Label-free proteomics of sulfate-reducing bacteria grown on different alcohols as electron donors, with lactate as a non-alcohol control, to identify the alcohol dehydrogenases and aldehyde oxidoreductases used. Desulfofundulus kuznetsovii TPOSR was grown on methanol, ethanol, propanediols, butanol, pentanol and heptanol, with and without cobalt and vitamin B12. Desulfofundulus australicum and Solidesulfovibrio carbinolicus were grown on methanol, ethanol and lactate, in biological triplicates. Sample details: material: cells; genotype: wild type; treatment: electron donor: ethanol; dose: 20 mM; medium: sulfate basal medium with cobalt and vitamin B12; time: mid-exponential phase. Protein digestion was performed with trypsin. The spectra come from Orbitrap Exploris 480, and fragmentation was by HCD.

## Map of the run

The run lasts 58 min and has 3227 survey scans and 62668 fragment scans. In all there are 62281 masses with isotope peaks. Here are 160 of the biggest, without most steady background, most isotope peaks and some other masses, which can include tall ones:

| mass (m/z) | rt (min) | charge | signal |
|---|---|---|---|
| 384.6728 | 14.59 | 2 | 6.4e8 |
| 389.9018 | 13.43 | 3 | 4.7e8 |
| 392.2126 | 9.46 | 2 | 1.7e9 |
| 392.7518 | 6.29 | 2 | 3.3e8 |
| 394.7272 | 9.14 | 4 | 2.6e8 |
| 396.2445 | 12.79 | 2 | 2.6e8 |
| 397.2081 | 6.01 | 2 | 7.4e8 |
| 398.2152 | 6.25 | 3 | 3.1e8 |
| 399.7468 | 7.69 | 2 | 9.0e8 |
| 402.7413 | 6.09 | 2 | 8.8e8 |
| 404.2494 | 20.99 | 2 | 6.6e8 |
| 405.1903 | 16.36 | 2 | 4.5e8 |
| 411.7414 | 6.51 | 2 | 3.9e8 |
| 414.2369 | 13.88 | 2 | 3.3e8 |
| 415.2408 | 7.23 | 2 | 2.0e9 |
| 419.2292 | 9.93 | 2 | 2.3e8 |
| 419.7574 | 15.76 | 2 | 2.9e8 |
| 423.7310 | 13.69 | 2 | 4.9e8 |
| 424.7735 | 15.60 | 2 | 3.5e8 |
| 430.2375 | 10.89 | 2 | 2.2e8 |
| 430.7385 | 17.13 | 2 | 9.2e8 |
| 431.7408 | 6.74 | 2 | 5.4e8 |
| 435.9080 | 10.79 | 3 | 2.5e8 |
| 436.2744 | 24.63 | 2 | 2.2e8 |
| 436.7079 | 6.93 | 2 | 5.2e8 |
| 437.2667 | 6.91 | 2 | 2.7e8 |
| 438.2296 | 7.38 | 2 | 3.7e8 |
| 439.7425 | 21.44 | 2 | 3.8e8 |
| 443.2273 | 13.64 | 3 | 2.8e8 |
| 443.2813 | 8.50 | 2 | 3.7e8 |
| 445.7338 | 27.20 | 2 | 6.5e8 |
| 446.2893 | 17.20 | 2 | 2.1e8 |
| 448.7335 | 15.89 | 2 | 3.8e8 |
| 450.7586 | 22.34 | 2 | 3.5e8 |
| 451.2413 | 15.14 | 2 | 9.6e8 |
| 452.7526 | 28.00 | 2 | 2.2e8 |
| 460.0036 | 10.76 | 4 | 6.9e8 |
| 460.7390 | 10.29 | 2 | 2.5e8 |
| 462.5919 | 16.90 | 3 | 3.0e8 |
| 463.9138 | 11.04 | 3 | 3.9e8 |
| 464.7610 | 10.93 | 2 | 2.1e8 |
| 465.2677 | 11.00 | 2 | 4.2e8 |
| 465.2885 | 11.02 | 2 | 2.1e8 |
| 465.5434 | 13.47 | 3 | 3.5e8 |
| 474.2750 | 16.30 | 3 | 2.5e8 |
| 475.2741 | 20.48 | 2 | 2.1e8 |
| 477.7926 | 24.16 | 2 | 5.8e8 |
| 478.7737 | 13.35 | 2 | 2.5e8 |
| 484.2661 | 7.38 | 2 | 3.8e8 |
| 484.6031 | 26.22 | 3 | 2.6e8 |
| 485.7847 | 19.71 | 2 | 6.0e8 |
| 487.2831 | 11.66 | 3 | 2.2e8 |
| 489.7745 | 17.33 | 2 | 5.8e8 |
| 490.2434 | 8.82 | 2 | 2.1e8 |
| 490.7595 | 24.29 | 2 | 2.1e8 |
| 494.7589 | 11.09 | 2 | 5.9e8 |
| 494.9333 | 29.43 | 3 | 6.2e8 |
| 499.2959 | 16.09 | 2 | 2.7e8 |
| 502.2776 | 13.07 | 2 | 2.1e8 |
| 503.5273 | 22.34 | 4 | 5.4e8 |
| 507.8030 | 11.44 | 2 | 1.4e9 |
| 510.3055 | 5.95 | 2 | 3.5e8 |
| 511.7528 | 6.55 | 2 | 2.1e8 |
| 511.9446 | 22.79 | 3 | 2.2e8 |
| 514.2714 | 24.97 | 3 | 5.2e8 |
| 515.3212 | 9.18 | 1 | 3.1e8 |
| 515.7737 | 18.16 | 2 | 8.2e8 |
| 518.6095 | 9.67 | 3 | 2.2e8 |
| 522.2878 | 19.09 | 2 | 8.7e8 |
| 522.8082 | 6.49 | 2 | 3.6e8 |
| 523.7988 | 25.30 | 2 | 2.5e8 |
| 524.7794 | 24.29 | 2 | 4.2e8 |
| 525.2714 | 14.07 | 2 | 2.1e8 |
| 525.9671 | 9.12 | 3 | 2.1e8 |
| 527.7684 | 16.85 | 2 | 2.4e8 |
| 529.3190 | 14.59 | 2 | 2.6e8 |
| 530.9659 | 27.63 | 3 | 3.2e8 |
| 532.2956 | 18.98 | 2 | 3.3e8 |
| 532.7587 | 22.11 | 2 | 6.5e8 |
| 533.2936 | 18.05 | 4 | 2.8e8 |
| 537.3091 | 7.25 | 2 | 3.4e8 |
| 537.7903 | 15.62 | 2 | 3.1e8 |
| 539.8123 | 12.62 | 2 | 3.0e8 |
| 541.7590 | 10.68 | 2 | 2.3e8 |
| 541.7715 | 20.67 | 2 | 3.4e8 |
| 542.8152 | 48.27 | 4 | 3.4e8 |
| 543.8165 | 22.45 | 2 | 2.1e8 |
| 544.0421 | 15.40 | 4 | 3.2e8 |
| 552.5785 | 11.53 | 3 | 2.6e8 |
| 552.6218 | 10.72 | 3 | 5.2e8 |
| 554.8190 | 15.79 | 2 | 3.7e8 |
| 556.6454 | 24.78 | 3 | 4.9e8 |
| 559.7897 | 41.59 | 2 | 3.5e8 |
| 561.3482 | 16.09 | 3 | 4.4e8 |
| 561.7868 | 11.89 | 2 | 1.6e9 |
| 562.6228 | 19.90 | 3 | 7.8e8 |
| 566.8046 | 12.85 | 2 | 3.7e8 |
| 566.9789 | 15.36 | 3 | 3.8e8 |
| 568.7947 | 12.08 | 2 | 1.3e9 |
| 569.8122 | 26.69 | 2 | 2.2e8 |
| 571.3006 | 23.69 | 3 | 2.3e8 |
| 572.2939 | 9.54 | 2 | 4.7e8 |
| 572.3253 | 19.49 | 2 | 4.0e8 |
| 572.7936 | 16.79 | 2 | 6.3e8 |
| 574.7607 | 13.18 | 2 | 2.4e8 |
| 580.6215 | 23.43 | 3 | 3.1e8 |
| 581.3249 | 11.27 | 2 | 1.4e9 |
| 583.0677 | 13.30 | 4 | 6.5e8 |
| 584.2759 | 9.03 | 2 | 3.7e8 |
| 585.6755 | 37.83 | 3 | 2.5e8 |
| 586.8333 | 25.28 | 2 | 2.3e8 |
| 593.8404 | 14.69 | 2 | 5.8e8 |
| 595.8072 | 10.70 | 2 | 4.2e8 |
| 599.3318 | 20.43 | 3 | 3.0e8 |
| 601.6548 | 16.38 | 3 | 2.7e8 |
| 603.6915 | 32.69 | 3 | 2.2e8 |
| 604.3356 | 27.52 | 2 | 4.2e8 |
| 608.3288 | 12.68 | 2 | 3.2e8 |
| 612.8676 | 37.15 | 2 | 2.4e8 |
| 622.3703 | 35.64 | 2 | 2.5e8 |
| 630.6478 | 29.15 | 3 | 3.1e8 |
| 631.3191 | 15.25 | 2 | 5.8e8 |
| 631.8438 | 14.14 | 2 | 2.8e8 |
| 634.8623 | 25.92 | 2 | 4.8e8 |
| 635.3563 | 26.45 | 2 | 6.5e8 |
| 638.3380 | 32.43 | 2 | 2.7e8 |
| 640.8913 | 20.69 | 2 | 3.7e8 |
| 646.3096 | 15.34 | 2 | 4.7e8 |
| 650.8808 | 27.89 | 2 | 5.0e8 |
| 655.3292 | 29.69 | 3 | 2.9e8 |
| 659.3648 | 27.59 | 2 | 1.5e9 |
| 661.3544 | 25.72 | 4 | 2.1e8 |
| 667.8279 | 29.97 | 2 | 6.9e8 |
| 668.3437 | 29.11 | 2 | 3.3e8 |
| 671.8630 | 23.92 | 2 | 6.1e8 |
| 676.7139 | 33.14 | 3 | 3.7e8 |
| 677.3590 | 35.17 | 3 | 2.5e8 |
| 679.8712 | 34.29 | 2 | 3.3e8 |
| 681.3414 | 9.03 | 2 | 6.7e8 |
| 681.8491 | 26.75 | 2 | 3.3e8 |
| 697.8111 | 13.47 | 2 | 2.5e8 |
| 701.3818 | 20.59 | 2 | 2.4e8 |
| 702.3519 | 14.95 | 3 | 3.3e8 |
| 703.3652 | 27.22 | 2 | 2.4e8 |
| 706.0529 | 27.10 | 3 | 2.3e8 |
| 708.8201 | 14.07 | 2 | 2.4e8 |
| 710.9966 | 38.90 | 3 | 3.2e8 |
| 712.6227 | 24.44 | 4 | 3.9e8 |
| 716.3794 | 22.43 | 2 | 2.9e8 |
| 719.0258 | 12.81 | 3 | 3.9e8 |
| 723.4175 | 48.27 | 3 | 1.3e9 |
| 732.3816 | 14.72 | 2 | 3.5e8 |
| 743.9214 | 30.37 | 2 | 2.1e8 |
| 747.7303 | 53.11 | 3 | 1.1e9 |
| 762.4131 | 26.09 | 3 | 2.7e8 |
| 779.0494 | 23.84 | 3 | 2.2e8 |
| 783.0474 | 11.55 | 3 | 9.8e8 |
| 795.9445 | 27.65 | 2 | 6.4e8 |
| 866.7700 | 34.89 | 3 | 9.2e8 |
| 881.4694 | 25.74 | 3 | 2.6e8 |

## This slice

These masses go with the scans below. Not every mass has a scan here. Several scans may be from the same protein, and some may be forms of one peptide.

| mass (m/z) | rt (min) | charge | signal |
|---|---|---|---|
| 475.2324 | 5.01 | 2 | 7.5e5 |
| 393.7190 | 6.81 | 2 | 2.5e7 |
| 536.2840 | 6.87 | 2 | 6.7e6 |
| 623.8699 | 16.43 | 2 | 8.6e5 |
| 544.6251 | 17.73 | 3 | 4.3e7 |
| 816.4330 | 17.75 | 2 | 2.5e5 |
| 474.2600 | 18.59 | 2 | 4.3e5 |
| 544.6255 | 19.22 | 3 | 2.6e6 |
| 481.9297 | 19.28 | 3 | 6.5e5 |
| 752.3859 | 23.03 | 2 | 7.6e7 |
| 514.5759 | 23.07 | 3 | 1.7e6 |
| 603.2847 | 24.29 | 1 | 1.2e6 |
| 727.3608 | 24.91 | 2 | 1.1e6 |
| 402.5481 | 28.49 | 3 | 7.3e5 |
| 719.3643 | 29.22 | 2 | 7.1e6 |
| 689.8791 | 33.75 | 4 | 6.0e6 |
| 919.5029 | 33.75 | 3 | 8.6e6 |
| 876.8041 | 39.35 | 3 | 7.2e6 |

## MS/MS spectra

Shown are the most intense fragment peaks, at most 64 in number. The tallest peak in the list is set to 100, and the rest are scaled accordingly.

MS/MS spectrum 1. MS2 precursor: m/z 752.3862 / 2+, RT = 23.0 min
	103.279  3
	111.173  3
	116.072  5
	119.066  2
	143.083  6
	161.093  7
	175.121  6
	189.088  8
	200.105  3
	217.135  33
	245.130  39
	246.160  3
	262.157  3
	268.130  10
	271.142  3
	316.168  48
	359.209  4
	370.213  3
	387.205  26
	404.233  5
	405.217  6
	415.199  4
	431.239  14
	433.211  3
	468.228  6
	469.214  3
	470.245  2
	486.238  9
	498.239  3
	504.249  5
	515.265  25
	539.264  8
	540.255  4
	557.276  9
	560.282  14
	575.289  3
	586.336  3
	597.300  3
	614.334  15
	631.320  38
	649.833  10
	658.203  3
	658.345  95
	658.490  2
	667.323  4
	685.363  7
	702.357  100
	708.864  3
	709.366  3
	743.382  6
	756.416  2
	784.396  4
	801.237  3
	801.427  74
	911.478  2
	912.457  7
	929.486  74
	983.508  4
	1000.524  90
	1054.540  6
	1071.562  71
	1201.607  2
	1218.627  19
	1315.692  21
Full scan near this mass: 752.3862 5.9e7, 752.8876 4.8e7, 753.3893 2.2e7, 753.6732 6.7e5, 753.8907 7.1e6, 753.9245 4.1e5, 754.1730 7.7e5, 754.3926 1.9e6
Leading candidate: STPFAAQVAAENAAR 99%
Protein: Small ribosomal subunit protein uS11 (rpsK, A0A4P6I3G5, Solidesulfovibrio carbinolicus)
Identified fragments: 143.08 int. AA; 161.09 a2; 175.12 y1; 189.09 b2; 200.11 int. AQ; 217.14 int. PF-CO; 245.13 int. PF; 246.16 y2; 268.13 b3-H2O; 271.14 int. AAQ; 316.17 int. PFA; 370.21 int. AAQV; 387.21 int. PFAA; 405.22 a4; 415.20 b4-H2O; 431.24 y4; 433.21 b4; 486.24 b5-H2O; 504.25 b5; 515.27 int. PFAAQ; 557.28 b6-H2O; 560.28 y5; 575.29 b6; 614.33 int. PFAAQV; 631.32 y6; 649.83 y13-NH3^2; 658.35 y13^2; 702.36 y7; 708.86 y14^2; 709.37 y14^2 13C; 743.38 prec-H2O^2; 801.43 y8; 911.48 y9-H2O; 912.46 y9-NH3; 929.49 y9; 1000.52 y10; 1054.54 y11-NH3; 1071.56 y11; 1201.61 y12-NH3; 1218.63 y12; 1315.69 y13

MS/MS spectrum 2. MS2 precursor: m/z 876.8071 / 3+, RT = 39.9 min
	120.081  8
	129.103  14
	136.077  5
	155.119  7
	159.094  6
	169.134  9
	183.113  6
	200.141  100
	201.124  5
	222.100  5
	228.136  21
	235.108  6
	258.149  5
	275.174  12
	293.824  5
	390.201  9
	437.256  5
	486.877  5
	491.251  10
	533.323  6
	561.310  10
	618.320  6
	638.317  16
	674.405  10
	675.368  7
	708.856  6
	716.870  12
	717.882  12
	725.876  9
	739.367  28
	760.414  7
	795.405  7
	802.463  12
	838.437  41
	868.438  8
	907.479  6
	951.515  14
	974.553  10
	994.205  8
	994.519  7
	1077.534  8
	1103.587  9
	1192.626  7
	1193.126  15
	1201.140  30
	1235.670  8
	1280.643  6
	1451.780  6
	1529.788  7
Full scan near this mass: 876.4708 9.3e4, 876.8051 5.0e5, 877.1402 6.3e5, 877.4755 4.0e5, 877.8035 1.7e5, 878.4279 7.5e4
Leading candidate: NIPVGVAHIQATFNNTIVTFTDQK 90%
Protein: Small ribosomal subunit protein uS11 (rpsK, A0A4P6I3G5, Solidesulfovibrio carbinolicus)
Identified fragments: 120.08 imm(F); 129.10 y1-H2O; 183.11 int. VT-H2O; 200.14 a2; 201.12 int. VT; 228.14 b2; 258.15 y2-NH3; 275.17 y2; 390.20 y3; 491.25 y4; 638.32 y5; 739.37 y6; 838.44 y7; 951.52 y8; 1192.63 y22-NH3^2; 1193.13 y22-NH3^2 13C; 1201.14 y22^2; 1280.64 y11

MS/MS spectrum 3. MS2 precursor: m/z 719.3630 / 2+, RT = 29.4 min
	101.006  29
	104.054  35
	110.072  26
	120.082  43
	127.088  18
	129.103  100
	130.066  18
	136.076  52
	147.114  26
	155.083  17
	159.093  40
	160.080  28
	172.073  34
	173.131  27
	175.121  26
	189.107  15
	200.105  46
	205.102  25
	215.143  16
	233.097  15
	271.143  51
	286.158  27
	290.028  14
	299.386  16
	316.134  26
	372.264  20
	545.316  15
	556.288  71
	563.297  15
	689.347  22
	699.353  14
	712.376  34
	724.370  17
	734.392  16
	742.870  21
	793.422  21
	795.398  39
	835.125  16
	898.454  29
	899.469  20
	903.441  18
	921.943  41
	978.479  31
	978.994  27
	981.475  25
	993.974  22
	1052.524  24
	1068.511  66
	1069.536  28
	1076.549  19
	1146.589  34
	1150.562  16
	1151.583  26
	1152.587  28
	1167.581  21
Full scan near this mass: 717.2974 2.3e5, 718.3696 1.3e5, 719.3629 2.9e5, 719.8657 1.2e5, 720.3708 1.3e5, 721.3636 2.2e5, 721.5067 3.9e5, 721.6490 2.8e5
Leading candidate: GNVVSWATSGGAGFK 99%
Protein: Small ribosomal subunit protein uS11 (rpsK, A0A4P6I3G5, Solidesulfovibrio carbinolicus)
Identified fragments: 120.08 imm(F); 129.10 y1-H2O; 147.11 y1; 159.09 imm(W); 172.07 b2; 271.14 b3; 724.37 y8; 795.40 y9; 981.48 y10; 1068.51 y11; 1150.56 y12-NH3; 1167.58 y12

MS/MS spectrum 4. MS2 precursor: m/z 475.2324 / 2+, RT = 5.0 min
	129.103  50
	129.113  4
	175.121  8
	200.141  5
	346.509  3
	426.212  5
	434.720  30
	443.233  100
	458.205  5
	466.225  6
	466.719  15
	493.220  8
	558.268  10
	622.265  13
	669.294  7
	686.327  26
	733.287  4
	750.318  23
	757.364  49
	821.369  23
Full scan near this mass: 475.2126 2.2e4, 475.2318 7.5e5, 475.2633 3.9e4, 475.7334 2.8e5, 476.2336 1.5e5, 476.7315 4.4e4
Leading candidate: KAQENGM[+15.9949]R 99%
Protein: Small ribosomal subunit protein uS11 (rpsK, A0A4P6I3G5, Solidesulfovibrio carbinolicus)
Identified fragments: 129.11 imm(R); 175.12 y1; 200.14 b2; 443.23 prec-CH4SO^2; 466.23 prec-H2O^2; 466.72 prec-NH3^2; 493.22 y4; 558.27 y5-CH4SO; 622.27 y5; 686.33 y6-CH4SO; 733.29 y6-NH3; 750.32 y6; 757.36 y7-CH4SO; 821.37 y7

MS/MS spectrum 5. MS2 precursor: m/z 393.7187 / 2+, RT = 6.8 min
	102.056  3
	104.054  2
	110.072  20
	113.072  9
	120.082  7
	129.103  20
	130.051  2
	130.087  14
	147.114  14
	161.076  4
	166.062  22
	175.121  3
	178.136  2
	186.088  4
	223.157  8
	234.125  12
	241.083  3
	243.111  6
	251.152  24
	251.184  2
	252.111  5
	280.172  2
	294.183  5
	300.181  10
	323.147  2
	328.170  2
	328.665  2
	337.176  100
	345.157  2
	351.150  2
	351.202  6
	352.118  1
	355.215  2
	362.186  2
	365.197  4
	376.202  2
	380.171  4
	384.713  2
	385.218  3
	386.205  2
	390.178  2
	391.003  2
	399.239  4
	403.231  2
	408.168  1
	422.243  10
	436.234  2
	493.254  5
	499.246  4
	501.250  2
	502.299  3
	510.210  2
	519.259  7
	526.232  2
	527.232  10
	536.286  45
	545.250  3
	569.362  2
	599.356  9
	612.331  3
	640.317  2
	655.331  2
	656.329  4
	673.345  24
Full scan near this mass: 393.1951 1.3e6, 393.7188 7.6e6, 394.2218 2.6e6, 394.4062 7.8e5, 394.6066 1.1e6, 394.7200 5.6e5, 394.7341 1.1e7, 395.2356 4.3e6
Leading candidate: IHNAGFK 99%
Protein: Small ribosomal subunit protein uS11 (rpsK, A0A4P6I3G5, Solidesulfovibrio carbinolicus)
Identified fragments: 110.07 imm(H); 120.08 imm(F); 129.10 y1-H2O; 130.09 y1-NH3; 147.11 y1; 186.09 int. NA; 223.16 a2; 243.11 int. NAG; 251.15 b2; 252.11 int. HN; 294.18 y2; 323.15 int. HNA; 328.67 y6-NH3^2; 337.18 y6^2; 351.20 y3; 365.20 b3; 380.17 int. HNAG; 384.71 prec-H2O^2; 390.18 int. NAGF; 422.24 y4; 436.23 b4; 493.25 b5; 519.26 y5-NH3; 536.29 y5; 673.35 y6

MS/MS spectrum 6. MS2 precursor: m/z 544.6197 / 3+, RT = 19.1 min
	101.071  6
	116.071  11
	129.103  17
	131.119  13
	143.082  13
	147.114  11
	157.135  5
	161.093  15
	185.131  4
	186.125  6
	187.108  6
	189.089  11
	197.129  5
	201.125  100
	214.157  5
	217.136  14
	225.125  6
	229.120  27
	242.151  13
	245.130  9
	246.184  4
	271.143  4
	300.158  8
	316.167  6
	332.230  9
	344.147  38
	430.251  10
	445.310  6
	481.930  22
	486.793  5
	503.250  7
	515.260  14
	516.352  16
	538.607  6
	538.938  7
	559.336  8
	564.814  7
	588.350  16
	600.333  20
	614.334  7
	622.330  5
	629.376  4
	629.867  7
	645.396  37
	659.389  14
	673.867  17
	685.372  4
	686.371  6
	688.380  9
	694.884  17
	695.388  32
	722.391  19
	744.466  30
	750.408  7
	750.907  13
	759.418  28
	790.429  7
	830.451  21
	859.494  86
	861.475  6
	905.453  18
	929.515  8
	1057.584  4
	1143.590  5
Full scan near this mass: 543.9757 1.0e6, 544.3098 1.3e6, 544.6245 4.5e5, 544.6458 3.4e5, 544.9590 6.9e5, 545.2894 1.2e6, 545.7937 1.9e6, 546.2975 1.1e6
Against scan 1, the neutral mass is about 128.08 Da heavier. Recurring here: scan 1's b2. Shifted by that mass, divided by the ion's charge: that scan's y7 to 830.45 (y8 here), y8 to 929.52 (y9 here), y9 to 1057.58 (y10 here), y13^2 to 722.39 (y14^2 here).
Leading candidate: STPFAAQVAAENAARK 90%
Protein: Small ribosomal subunit protein uS11 (rpsK, A0A4P6I3G5, Solidesulfovibrio carbinolicus)
Identified fragments: 101.07 imm(Q); 129.10 y1-H2O; 147.11 y1; 161.09 a2; 189.09 b2; 242.15 int. VAA; 271.14 int. AAQ; 316.17 int. PFA; 481.93 y14^3; 559.34 y5; 564.81 y11^2; 600.33 y12^2; 614.33 int. PFAAQV; 673.87 y13^2; 688.38 y6; 722.39 y14^2; 759.42 y7; 830.45 y8; 929.52 y9; 1057.58 y10

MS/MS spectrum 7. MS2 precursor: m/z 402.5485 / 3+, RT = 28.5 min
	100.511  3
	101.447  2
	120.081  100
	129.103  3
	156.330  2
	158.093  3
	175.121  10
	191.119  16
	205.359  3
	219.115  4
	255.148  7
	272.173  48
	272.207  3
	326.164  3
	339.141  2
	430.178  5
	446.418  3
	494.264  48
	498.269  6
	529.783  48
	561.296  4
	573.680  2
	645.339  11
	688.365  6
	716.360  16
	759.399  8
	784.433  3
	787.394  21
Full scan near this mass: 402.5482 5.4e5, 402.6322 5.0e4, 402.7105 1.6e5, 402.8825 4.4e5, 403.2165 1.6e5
Leading candidate: FAWRFPEPR 99%
Protein: Chorismate dehydratase (mqnA, A0A4P6HPX1, Solidesulfovibrio carbinolicus)
Identified fragments: 120.08 imm(F); 158.09 y1-NH3; 175.12 y1; 191.12 a2; 219.12 b2; 255.15 y2-NH3; 272.17 y2; 494.26 y7^2; 498.27 y4; 529.78 y8^2; 561.30 b4; 645.34 y5

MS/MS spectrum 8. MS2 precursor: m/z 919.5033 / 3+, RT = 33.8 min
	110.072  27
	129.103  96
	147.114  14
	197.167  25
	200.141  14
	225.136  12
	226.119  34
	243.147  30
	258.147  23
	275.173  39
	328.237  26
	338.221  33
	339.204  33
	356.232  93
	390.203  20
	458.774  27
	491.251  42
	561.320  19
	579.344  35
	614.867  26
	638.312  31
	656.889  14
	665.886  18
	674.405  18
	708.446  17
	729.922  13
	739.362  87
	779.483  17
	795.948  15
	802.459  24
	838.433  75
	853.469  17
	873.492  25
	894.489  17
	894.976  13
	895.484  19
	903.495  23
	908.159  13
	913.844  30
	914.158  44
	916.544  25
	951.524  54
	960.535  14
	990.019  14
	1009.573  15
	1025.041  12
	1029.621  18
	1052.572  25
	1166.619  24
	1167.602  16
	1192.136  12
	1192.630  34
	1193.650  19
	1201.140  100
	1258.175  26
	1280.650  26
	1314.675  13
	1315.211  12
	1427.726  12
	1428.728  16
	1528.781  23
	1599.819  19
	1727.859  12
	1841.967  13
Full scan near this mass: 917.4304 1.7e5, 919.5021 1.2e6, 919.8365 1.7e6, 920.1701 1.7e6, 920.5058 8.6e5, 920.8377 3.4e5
Relative to scan 2, this peptide measures about 128.09 Da heavier. Shared peaks include scan 2's y3, y4, y5, y6, y7, y8, y11 and y22^2. Moved by the same mass: that scan's b2 to 356.23 (b3 here).
Leading candidate: KNIPVGVAHIQATFNNTIVTFTDQK 99%
Protein: Small ribosomal subunit protein uS11 (rpsK, A0A4P6I3G5, Solidesulfovibrio carbinolicus)
Identified fragments: 110.07 imm(H); 129.10 y1-H2O; 147.11 y1; 225.14 b2-H2O; 226.12 b2-NH3; 243.15 b2; 258.15 y2-NH3; 275.17 y2; 328.24 a3; 338.22 b3-H2O; 339.20 b3-NH3; 356.23 b3; 390.20 y3; 458.77 b9^2; 491.25 y4; 561.32 int. PVGVAH; 579.34 b11^2; 614.87 b12^2; 638.31 y5; 708.45 b7; 729.92 b14-H2O^2; 739.36 y6; 779.48 b8; 795.95 b15^2; 838.43 y7; 894.49 b17-H2O^2; 894.98 b17-NH3^2; 895.48 b17-NH3^2 13C; 903.50 b17^2; 916.54 b9; 951.52 y8; 1009.57 b19^2; 1025.04 y18^2; 1029.62 b10; 1052.57 y9; 1166.62 y10; 1192.14 y22-H2O^2; 1192.63 y22-NH3^2; 1201.14 y22^2; 1280.65 y11; 1427.73 y12; 1428.73 y12 13C; 1528.78 y13; 1599.82 y14; 1727.86 y15

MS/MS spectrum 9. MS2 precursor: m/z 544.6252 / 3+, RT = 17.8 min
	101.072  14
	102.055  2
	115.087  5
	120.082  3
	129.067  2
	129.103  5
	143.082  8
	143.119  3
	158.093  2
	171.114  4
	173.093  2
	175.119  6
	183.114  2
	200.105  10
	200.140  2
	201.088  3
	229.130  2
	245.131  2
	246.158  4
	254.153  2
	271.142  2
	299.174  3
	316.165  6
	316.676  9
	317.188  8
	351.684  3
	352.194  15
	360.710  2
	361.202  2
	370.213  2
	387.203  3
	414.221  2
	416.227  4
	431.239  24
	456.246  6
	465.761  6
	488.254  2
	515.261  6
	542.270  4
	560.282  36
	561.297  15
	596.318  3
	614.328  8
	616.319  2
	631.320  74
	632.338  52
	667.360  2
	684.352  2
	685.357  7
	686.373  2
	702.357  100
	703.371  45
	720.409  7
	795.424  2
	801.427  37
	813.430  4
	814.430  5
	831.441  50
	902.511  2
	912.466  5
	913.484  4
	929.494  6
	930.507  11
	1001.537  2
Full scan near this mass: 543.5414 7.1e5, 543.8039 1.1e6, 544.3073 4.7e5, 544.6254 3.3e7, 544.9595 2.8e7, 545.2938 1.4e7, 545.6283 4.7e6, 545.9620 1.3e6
Against scan 1, this peptide measures about 128.10 Da heavier. The peaks in common include that scan's y1, y2, y4, y5, y6, y7, y8 and y9. Shifted by that mass: scan 1's b2 to 317.19 (b3 here), b4 to 561.30 (b5 here), b5 to 632.34 (b6 here), b6 to 703.37 (b7 here).
Leading candidate: KSTPFAAQVAAENAAR 99%
Protein: Small ribosomal subunit protein uS11 (rpsK, A0A4P6I3G5, Solidesulfovibrio carbinolicus)
Identified fragments: 101.07 imm(Q); 102.06 imm(E); 115.09 int. AA-CO; 120.08 imm(F); 143.08 int. AA; 143.12 int. VA-CO; 158.09 y1-NH3; 171.11 int. VA; 173.09 int. AE-CO; 175.12 y1; 200.11 int. AQ; 201.09 int. AE; 229.13 y2-NH3; 245.13 int. PF; 246.16 y2; 271.14 int. AAQ; 299.17 b3-H2O; 316.17 y6^2; 316.68 b6^2; 317.19 b3; 351.68 y7^2; 352.19 b7^2; 370.21 int. AAQV; 387.20 int. PFAA; 416.23 b8^2; 431.24 y4; 456.25 y9-H2O^2; 465.76 b9^2; 515.26 int. PFAAQ; 542.27 y5-H2O; 560.28 y5; 561.30 b5; 614.33 b6-H2O; 631.32 y6; 632.34 b6; 684.35 y7-H2O; 685.36 b7-H2O; 702.36 y7; 703.37 b7; 801.43 y8; 813.43 b8-H2O; 814.43 b8-NH3; 831.44 b8; 902.51 a9; 912.47 y9-NH3; 913.48 b9-NH3; 929.49 y9; 930.51 b9; 1001.54 b10

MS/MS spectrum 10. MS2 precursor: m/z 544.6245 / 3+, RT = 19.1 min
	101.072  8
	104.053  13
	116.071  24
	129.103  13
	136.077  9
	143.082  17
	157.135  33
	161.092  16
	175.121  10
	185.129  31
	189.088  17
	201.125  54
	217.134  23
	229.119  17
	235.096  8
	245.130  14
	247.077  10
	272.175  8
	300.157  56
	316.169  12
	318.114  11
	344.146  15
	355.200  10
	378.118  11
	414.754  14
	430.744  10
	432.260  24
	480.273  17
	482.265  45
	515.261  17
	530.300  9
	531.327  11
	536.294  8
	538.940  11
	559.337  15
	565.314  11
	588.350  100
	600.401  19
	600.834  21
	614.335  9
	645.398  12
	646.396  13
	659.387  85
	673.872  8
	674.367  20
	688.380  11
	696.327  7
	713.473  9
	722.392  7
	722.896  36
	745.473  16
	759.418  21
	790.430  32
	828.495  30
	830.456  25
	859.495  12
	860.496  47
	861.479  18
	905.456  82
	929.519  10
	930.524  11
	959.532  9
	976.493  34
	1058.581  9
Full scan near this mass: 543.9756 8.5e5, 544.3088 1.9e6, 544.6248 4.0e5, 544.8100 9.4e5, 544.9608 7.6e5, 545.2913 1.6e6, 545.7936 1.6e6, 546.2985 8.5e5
Same precursor as scan 6 and at about the same time. The peaks in common include that scan's b2, y5, y6, y7, y8, y9, y13^2 and y14^2.
Leading candidate: STPFAAQVAAENAARK 90%
Protein: Small ribosomal subunit protein uS11 (rpsK, A0A4P6I3G5, Solidesulfovibrio carbinolicus)
Identified fragments: 101.07 imm(Q); 129.10 y1-H2O; 161.09 a2; 189.09 b2; 559.34 y5; 673.87 y13^2; 688.38 y6; 722.39 y14^2; 759.42 y7; 830.46 y8; 929.52 y9; 930.52 y9 13C

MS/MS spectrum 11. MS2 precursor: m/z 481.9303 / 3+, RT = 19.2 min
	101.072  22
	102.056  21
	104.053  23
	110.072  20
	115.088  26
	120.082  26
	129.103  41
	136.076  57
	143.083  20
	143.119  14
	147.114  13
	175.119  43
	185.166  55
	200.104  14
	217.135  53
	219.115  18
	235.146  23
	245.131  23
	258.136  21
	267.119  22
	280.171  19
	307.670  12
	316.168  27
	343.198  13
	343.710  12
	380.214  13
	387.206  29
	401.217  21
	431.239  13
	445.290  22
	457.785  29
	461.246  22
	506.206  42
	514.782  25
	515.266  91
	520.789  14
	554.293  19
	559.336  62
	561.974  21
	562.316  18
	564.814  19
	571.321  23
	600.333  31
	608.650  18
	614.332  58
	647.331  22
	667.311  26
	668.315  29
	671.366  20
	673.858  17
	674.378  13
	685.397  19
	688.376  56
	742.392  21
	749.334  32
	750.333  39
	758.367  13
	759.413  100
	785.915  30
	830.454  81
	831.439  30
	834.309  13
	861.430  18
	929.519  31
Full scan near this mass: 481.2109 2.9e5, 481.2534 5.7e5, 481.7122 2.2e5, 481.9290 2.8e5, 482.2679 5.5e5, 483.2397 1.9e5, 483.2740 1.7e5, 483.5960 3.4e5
Relative to scan 6, this peptide measures about 188.07 Da lighter. The peaks in common include that scan's y1, y5, y6, y7, y8, y9, y11^2 and y12^2.
Leading candidate: PFAAQVAAENAARK 99%
Protein: Small ribosomal subunit protein uS11 (rpsK, A0A4P6I3G5, Solidesulfovibrio carbinolicus)
Identified fragments: 101.07 imm(Q); 102.06 imm(E); 115.09 int. AA-CO; 120.08 imm(F); 129.10 y1-H2O; 143.08 int. AA; 147.11 y1; 200.10 int. AQ; 217.14 a2; 219.12 int. FA; 245.13 b2; 280.17 y5^2; 316.17 b3; 380.21 y7^2; 387.21 b4; 445.29 y4; 515.27 b5; 559.34 y5; 564.81 y11^2; 600.33 y12^2; 614.33 b6; 688.38 y6; 742.39 y7-NH3; 759.41 y7; 830.45 y8; 929.52 y9

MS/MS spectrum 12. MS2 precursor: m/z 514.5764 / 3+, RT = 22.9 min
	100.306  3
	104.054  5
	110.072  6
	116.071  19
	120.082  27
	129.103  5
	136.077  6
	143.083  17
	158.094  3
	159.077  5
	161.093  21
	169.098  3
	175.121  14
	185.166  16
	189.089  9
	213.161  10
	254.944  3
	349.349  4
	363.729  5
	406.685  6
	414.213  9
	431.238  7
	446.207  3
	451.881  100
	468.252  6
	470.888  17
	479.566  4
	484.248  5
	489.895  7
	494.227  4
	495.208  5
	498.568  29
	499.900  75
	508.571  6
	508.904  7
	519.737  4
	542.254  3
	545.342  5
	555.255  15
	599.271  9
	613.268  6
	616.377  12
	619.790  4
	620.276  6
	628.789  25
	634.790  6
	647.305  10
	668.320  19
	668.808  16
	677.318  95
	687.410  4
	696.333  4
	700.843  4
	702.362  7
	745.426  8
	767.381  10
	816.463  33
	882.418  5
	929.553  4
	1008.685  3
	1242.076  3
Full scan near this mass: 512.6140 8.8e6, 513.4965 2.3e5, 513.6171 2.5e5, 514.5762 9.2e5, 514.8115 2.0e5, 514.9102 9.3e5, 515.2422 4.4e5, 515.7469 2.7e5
Leading candidate: STPFAAQVAAENAAR + a calcium ion in place of two protons (+37.947 Da) (site open) 40%
Protein: Small ribosomal subunit protein uS11 (rpsK, A0A4P6I3G5, Solidesulfovibrio carbinolicus), if the peptide is right
Identified fragments: 120.08 imm(F); 158.09 y1-NH3; 161.09 a2; 175.12 y1; 189.09 b2; 414.21 y4-NH3; 431.24 y4; 451.88 y13^3; 508.57 prec-H2O^3; 508.90 prec-NH3^3; 519.74 y10^2; 555.26 y11^2; 619.79 y12-H2O^2; 620.28 y12-NH3^2; 628.79 y12^2; 668.32 y13-H2O^2; 668.81 y13-NH3^2; 677.32 y13^2

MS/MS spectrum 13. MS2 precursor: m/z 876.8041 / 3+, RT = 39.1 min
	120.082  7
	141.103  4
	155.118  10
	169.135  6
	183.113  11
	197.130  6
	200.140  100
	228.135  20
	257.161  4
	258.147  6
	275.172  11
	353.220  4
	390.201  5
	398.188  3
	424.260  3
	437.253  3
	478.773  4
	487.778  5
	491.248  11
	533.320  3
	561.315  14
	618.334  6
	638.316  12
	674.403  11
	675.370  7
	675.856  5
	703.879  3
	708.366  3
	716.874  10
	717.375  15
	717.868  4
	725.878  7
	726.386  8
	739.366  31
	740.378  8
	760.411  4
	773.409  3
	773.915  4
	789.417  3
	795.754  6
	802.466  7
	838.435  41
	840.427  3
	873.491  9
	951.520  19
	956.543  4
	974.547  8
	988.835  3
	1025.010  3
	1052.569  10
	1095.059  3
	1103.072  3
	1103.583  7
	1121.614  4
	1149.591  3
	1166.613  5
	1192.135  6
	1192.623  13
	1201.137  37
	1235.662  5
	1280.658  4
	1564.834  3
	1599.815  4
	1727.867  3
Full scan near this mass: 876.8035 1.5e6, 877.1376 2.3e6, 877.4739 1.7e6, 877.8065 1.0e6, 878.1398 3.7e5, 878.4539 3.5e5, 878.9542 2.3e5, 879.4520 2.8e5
Same precursor as scan 2. Recurring here: that scan's y3, y4, y5, y6, y7, y8, y11 and y22^2.
Leading candidate: NIPVGVAHIQATFNNTIVTFTDQK 99%
Protein: Small ribosomal subunit protein uS11 (rpsK, A0A4P6I3G5, Solidesulfovibrio carbinolicus)
Identified fragments: 120.08 imm(F); 169.14 int. PV-CO; 197.13 int. PV; 200.14 a2; 228.14 b2; 257.16 y2-H2O; 258.15 y2-NH3; 275.17 y2; 353.22 int. PVGV; 390.20 y3; 424.26 b4; 491.25 y4; 561.32 int. PVGVAH; 638.32 y5; 739.37 y6; 838.44 y7; 951.52 y8; 1052.57 y9; 1103.07 y20^2; 1103.58 y20^2 13C; 1149.59 y10-NH3; 1166.61 y10; 1192.14 y22-H2O^2; 1192.62 y22-NH3^2; 1201.14 y22^2; 1280.66 y11; 1599.82 y14; 1727.87 y15

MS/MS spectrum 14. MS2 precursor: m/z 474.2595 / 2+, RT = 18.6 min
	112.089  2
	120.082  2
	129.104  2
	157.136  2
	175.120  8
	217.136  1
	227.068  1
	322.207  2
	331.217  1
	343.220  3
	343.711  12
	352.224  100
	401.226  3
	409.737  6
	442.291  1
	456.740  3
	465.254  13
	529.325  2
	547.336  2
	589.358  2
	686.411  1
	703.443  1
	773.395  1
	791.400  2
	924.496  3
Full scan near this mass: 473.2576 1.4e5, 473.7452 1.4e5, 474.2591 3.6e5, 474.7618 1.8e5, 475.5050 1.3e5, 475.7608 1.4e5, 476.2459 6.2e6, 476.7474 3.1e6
Leading candidate: no reliable match

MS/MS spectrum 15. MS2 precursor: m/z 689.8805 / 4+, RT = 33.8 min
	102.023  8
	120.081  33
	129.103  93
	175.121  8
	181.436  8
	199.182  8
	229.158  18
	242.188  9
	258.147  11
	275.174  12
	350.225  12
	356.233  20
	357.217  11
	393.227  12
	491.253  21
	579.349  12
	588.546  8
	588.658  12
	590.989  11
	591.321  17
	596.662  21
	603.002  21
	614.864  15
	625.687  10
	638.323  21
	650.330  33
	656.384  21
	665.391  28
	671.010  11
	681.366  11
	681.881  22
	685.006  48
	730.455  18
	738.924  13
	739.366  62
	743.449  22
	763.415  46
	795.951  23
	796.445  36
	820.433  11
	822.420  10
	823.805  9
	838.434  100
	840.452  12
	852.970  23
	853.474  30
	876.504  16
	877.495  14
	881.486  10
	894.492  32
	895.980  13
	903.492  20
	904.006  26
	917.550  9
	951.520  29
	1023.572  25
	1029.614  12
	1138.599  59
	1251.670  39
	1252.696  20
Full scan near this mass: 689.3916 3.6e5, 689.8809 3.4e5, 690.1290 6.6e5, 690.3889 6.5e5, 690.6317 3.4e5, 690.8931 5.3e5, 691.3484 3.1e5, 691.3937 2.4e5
Same neutral mass as scan 8, at another charge and at about the same time. The peaks in common include that scan's b15^2, b17^2, y2, y4, y5, y6, y7 and y8.
Leading candidate: KNIPVGVAHIQATFNNTIVTFTDQK 99%
Protein: Small ribosomal subunit protein uS11 (rpsK, A0A4P6I3G5, Solidesulfovibrio carbinolicus)
Identified fragments: 120.08 imm(F); 129.10 y1-H2O; 258.15 y2-NH3; 275.17 y2; 356.23 b3; 491.25 y4; 579.35 b11^2; 614.86 b12^2; 638.32 y5; 656.38 b13-H2O^2; 665.39 b13^2; 738.92 b14^2; 739.37 y6; 795.95 b15^2; 820.43 y7-H2O; 838.43 y7; 852.97 b16^2; 853.47 b16^2 13C; 894.49 b17-H2O^2; 903.49 b17^2; 951.52 y8; 1029.61 b10

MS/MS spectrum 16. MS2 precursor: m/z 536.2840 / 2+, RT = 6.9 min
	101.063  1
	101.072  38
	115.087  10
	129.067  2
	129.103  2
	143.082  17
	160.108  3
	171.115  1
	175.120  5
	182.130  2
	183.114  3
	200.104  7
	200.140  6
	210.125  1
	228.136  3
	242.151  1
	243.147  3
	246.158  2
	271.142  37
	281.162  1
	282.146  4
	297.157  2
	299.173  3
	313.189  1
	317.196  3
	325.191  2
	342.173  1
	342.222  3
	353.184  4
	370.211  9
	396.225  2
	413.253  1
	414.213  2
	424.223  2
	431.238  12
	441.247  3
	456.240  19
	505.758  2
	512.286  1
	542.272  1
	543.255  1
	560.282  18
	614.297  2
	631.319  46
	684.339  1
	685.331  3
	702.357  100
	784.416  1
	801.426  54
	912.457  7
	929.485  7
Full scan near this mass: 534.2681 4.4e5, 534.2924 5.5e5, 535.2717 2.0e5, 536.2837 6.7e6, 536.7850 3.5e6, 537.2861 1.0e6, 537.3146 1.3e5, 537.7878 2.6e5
Against scan 1, the neutral mass is about 432.20 Da lighter. Shared peaks include that scan's y1, y2, y4, y5, y6, y7, y8 and y9. Shifted by that mass: scan 1's b6 to 143.08 (b2 here).
Leading candidate: AAQVAAENAAR 99%
Protein: Small ribosomal subunit protein uS11 (rpsK, A0A4P6I3G5, Solidesulfovibrio carbinolicus)
Identified fragments: 101.07 imm(Q); 115.09 a2; 143.08 b2; 171.12 int. VA; 175.12 y1; 200.10 int. AQ; 200.14 int. QV-CO; 228.14 int. QV; 242.15 int. VAA; 243.15 a3; 246.16 y2; 271.14 b3; 299.17 int. AQV; 317.20 y3; 353.18 b4-NH3; 370.21 b4; 413.25 a5; 414.21 y4-NH3; 424.22 b5-NH3; 431.24 y4; 441.25 b5; 456.24 y9-H2O^2; 512.29 b6; 542.27 y5-H2O; 543.26 y5-NH3; 560.28 y5; 614.30 y6-NH3; 631.32 y6; 685.33 y7-NH3; 702.36 y7; 801.43 y8; 912.46 y9-NH3; 929.49 y9

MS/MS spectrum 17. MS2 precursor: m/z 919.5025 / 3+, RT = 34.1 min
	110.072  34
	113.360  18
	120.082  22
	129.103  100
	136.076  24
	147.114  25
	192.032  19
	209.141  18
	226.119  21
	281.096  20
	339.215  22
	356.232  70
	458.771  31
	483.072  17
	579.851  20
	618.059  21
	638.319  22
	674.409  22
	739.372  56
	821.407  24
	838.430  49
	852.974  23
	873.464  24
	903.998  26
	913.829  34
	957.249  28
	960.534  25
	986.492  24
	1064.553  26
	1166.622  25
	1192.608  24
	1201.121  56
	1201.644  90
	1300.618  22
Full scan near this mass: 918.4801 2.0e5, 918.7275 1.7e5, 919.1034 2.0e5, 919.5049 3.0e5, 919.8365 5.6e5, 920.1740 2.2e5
The same precursor as scan 8 and at about the same time. Shared peaks include scan 8's b3, b9^2, y1, y5, y6, y7, y10 and y22^2.
Leading candidate: KNIPVGVAHIQATFNNTIVTFTDQK 90%
Protein: Small ribosomal subunit protein uS11 (rpsK, A0A4P6I3G5, Solidesulfovibrio carbinolicus)
Identified fragments: 110.07 imm(H); 120.08 imm(F); 129.10 y1-H2O; 147.11 y1; 226.12 b2-NH3; 356.23 b3; 458.77 b9^2; 638.32 y5; 739.37 y6; 821.41 y7-NH3; 838.43 y7; 852.97 b16^2; 913.83 prec-NH3^3; 1166.62 y10; 1192.61 y22-NH3^2; 1201.12 y22^2

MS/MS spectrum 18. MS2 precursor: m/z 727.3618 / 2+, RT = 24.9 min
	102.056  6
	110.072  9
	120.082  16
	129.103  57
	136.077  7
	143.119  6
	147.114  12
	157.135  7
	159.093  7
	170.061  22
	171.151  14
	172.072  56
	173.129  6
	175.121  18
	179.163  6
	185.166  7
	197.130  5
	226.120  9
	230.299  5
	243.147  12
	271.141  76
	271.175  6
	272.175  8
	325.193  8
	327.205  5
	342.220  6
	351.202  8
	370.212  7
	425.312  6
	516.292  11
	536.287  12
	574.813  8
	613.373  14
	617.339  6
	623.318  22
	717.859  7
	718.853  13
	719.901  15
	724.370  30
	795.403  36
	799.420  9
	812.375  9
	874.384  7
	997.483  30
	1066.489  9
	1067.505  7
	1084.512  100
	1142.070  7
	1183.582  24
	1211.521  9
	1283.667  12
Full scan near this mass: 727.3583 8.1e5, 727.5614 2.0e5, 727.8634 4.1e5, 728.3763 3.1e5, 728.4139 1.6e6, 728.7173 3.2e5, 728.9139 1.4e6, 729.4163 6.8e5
Against scan 3, the neutral mass is about 16.00 Da heavier. Recurring here: scan 3's b2, b3, y1, y8 and y9. Moved by the same mass: scan 3's y10 to 997.48, y11 to 1084.51, y12 to 1183.58.
Leading candidate: GNVVSW[+15.9949]ATSGGAGFK 90%
Protein: Small ribosomal subunit protein uS11 (rpsK, A0A4P6I3G5, Solidesulfovibrio carbinolicus)
Identified fragments: 120.08 imm(F); 129.10 y1-H2O; 147.11 y1; 159.09 imm(W); 172.07 b2; 243.15 a3; 271.14 b3; 351.20 y3; 370.21 b4; 536.29 y6; 623.32 y7; 718.85 prec-NH3^2; 724.37 y8; 795.40 y9; 997.48 y10; 1066.49 y11-H2O; 1084.51 y11; 1183.58 y12

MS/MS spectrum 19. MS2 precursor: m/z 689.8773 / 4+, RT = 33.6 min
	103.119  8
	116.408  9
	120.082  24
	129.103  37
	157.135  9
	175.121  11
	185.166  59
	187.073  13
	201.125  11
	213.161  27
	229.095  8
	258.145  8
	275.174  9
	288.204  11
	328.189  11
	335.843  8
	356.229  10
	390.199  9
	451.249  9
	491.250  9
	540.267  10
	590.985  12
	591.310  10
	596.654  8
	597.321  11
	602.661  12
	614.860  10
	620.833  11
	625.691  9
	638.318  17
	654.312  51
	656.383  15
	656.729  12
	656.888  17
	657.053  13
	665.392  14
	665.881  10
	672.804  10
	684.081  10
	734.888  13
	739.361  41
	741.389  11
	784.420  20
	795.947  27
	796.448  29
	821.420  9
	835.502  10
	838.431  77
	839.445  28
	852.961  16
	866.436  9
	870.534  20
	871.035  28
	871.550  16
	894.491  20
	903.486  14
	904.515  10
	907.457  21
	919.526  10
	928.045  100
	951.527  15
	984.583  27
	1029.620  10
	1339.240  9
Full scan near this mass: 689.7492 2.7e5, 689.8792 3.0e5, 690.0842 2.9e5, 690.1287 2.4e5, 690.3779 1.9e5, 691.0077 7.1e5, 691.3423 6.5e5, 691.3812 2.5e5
The same neutral mass as scan 17, at another charge. The peaks in common include that scan's b3, b16^2, y5, y6 and y7.
Leading candidate: KNIPVGVAHIQATFNNTIVTFTDQK 99%
Protein: Small ribosomal subunit protein uS11 (rpsK, A0A4P6I3G5, Solidesulfovibrio carbinolicus)
Identified fragments: 120.08 imm(F); 129.10 y1-H2O; 258.15 y2-NH3; 275.17 y2; 356.23 b3; 390.20 y3; 491.25 y4; 602.66 b17^3; 614.86 b12^2; 638.32 y5; 656.38 b13-H2O^2; 656.89 b13-H2O^2 13C; 665.39 b13^2; 739.36 y6; 795.95 b15^2; 796.45 b15^2 13C; 821.42 y7-NH3; 838.43 y7; 852.96 b16^2; 894.49 b17-H2O^2; 903.49 b17^2; 951.53 y8; 1029.62 b10

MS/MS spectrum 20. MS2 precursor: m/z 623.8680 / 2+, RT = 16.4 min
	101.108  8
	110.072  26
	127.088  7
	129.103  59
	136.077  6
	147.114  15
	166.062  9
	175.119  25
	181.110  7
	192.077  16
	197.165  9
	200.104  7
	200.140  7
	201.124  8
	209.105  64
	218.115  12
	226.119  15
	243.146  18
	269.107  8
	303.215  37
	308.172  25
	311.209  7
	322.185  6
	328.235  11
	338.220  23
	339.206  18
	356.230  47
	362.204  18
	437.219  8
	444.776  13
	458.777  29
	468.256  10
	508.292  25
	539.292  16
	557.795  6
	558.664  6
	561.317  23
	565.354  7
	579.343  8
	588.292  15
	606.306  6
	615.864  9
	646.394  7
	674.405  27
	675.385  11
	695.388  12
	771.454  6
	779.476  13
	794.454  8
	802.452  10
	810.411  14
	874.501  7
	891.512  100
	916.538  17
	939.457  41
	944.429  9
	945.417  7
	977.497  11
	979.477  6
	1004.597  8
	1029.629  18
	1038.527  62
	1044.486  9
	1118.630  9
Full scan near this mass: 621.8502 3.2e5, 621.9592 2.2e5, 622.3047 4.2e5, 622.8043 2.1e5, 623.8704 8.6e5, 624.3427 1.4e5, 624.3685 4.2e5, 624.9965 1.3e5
Relative to scan 8, this peptide measures about 1509.77 Da lighter. Recurring here: scan 8's b2, b3, b8, b9, b9^2, b10 and b11^2.
Leading candidate: KNIPVGVAHIQA 99%
Protein: Small ribosomal subunit protein uS11 (rpsK, A0A4P6I3G5, Solidesulfovibrio carbinolicus)
Identified fragments: 101.11 a1; 110.07 imm(H); 200.10 y2-H2O; 218.12 y2; 226.12 b2-NH3; 243.15 b2; 308.17 int. VAH; 328.24 a3; 338.22 b3-H2O; 339.21 b3-NH3; 356.23 b3; 458.78 b9^2; 468.26 y4; 539.29 y5; 561.32 int. PVGVAH; 579.34 b11^2; 695.39 y7; 779.48 b8; 794.45 y8; 891.51 y9; 916.54 b9; 1004.60 y10; 1029.63 b10; 1118.63 y11

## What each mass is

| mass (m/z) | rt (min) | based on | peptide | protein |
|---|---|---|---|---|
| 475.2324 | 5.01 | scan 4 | KAQENGM[+15.9949]R | rpsK |
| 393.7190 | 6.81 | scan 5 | IHNAGFK | rpsK |
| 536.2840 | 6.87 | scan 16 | AAQVAAENAAR | rpsK |
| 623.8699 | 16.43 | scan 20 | KNIPVGVAHIQA | rpsK |
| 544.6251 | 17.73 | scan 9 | KSTPFAAQVAAENAAR | rpsK |
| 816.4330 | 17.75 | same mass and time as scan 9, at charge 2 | KSTPFAAQVAAENAAR | rpsK |
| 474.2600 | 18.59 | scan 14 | unknown | - |
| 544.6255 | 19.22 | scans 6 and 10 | STPFAAQVAAENAARK | rpsK |
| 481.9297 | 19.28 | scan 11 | PFAAQVAAENAARK | rpsK |
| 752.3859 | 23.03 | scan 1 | STPFAAQVAAENAAR | rpsK |
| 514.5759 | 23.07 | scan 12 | STPFAAQVAAENAAR with a calcium ion in place of two protons (+37.947 Da); the site is not settled (only a guess) | rpsK, if the peptide is right |
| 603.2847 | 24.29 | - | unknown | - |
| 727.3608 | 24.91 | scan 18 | GNVVSW[+15.9949]ATSGGAGFK | rpsK |
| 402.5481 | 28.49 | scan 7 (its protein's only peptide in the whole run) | FAWRFPEPR | mqnA (rests on one peptide) |
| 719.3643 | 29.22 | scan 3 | GNVVSWATSGGAGFK | rpsK |
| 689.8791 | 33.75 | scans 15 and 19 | KNIPVGVAHIQATFNNTIVTFTDQK | rpsK |
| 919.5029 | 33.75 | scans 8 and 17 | KNIPVGVAHIQATFNNTIVTFTDQK | rpsK |
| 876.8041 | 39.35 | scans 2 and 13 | NIPVGVAHIQATFNNTIVTFTDQK | rpsK |

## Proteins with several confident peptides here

- Scans 1, 2, 3, 4, 5, 6, 8, 9, 10, 11, 13, 15, 16, 17, 18, 19 and 20: 11 peptides of Small ribosomal subunit protein uS11 (rpsK, A0A4P6I3G5, Solidesulfovibrio carbinolicus). These scans cover residues 13-52, 56-79 and 99-105 of its 128 residues. Scan 12 may belong here too.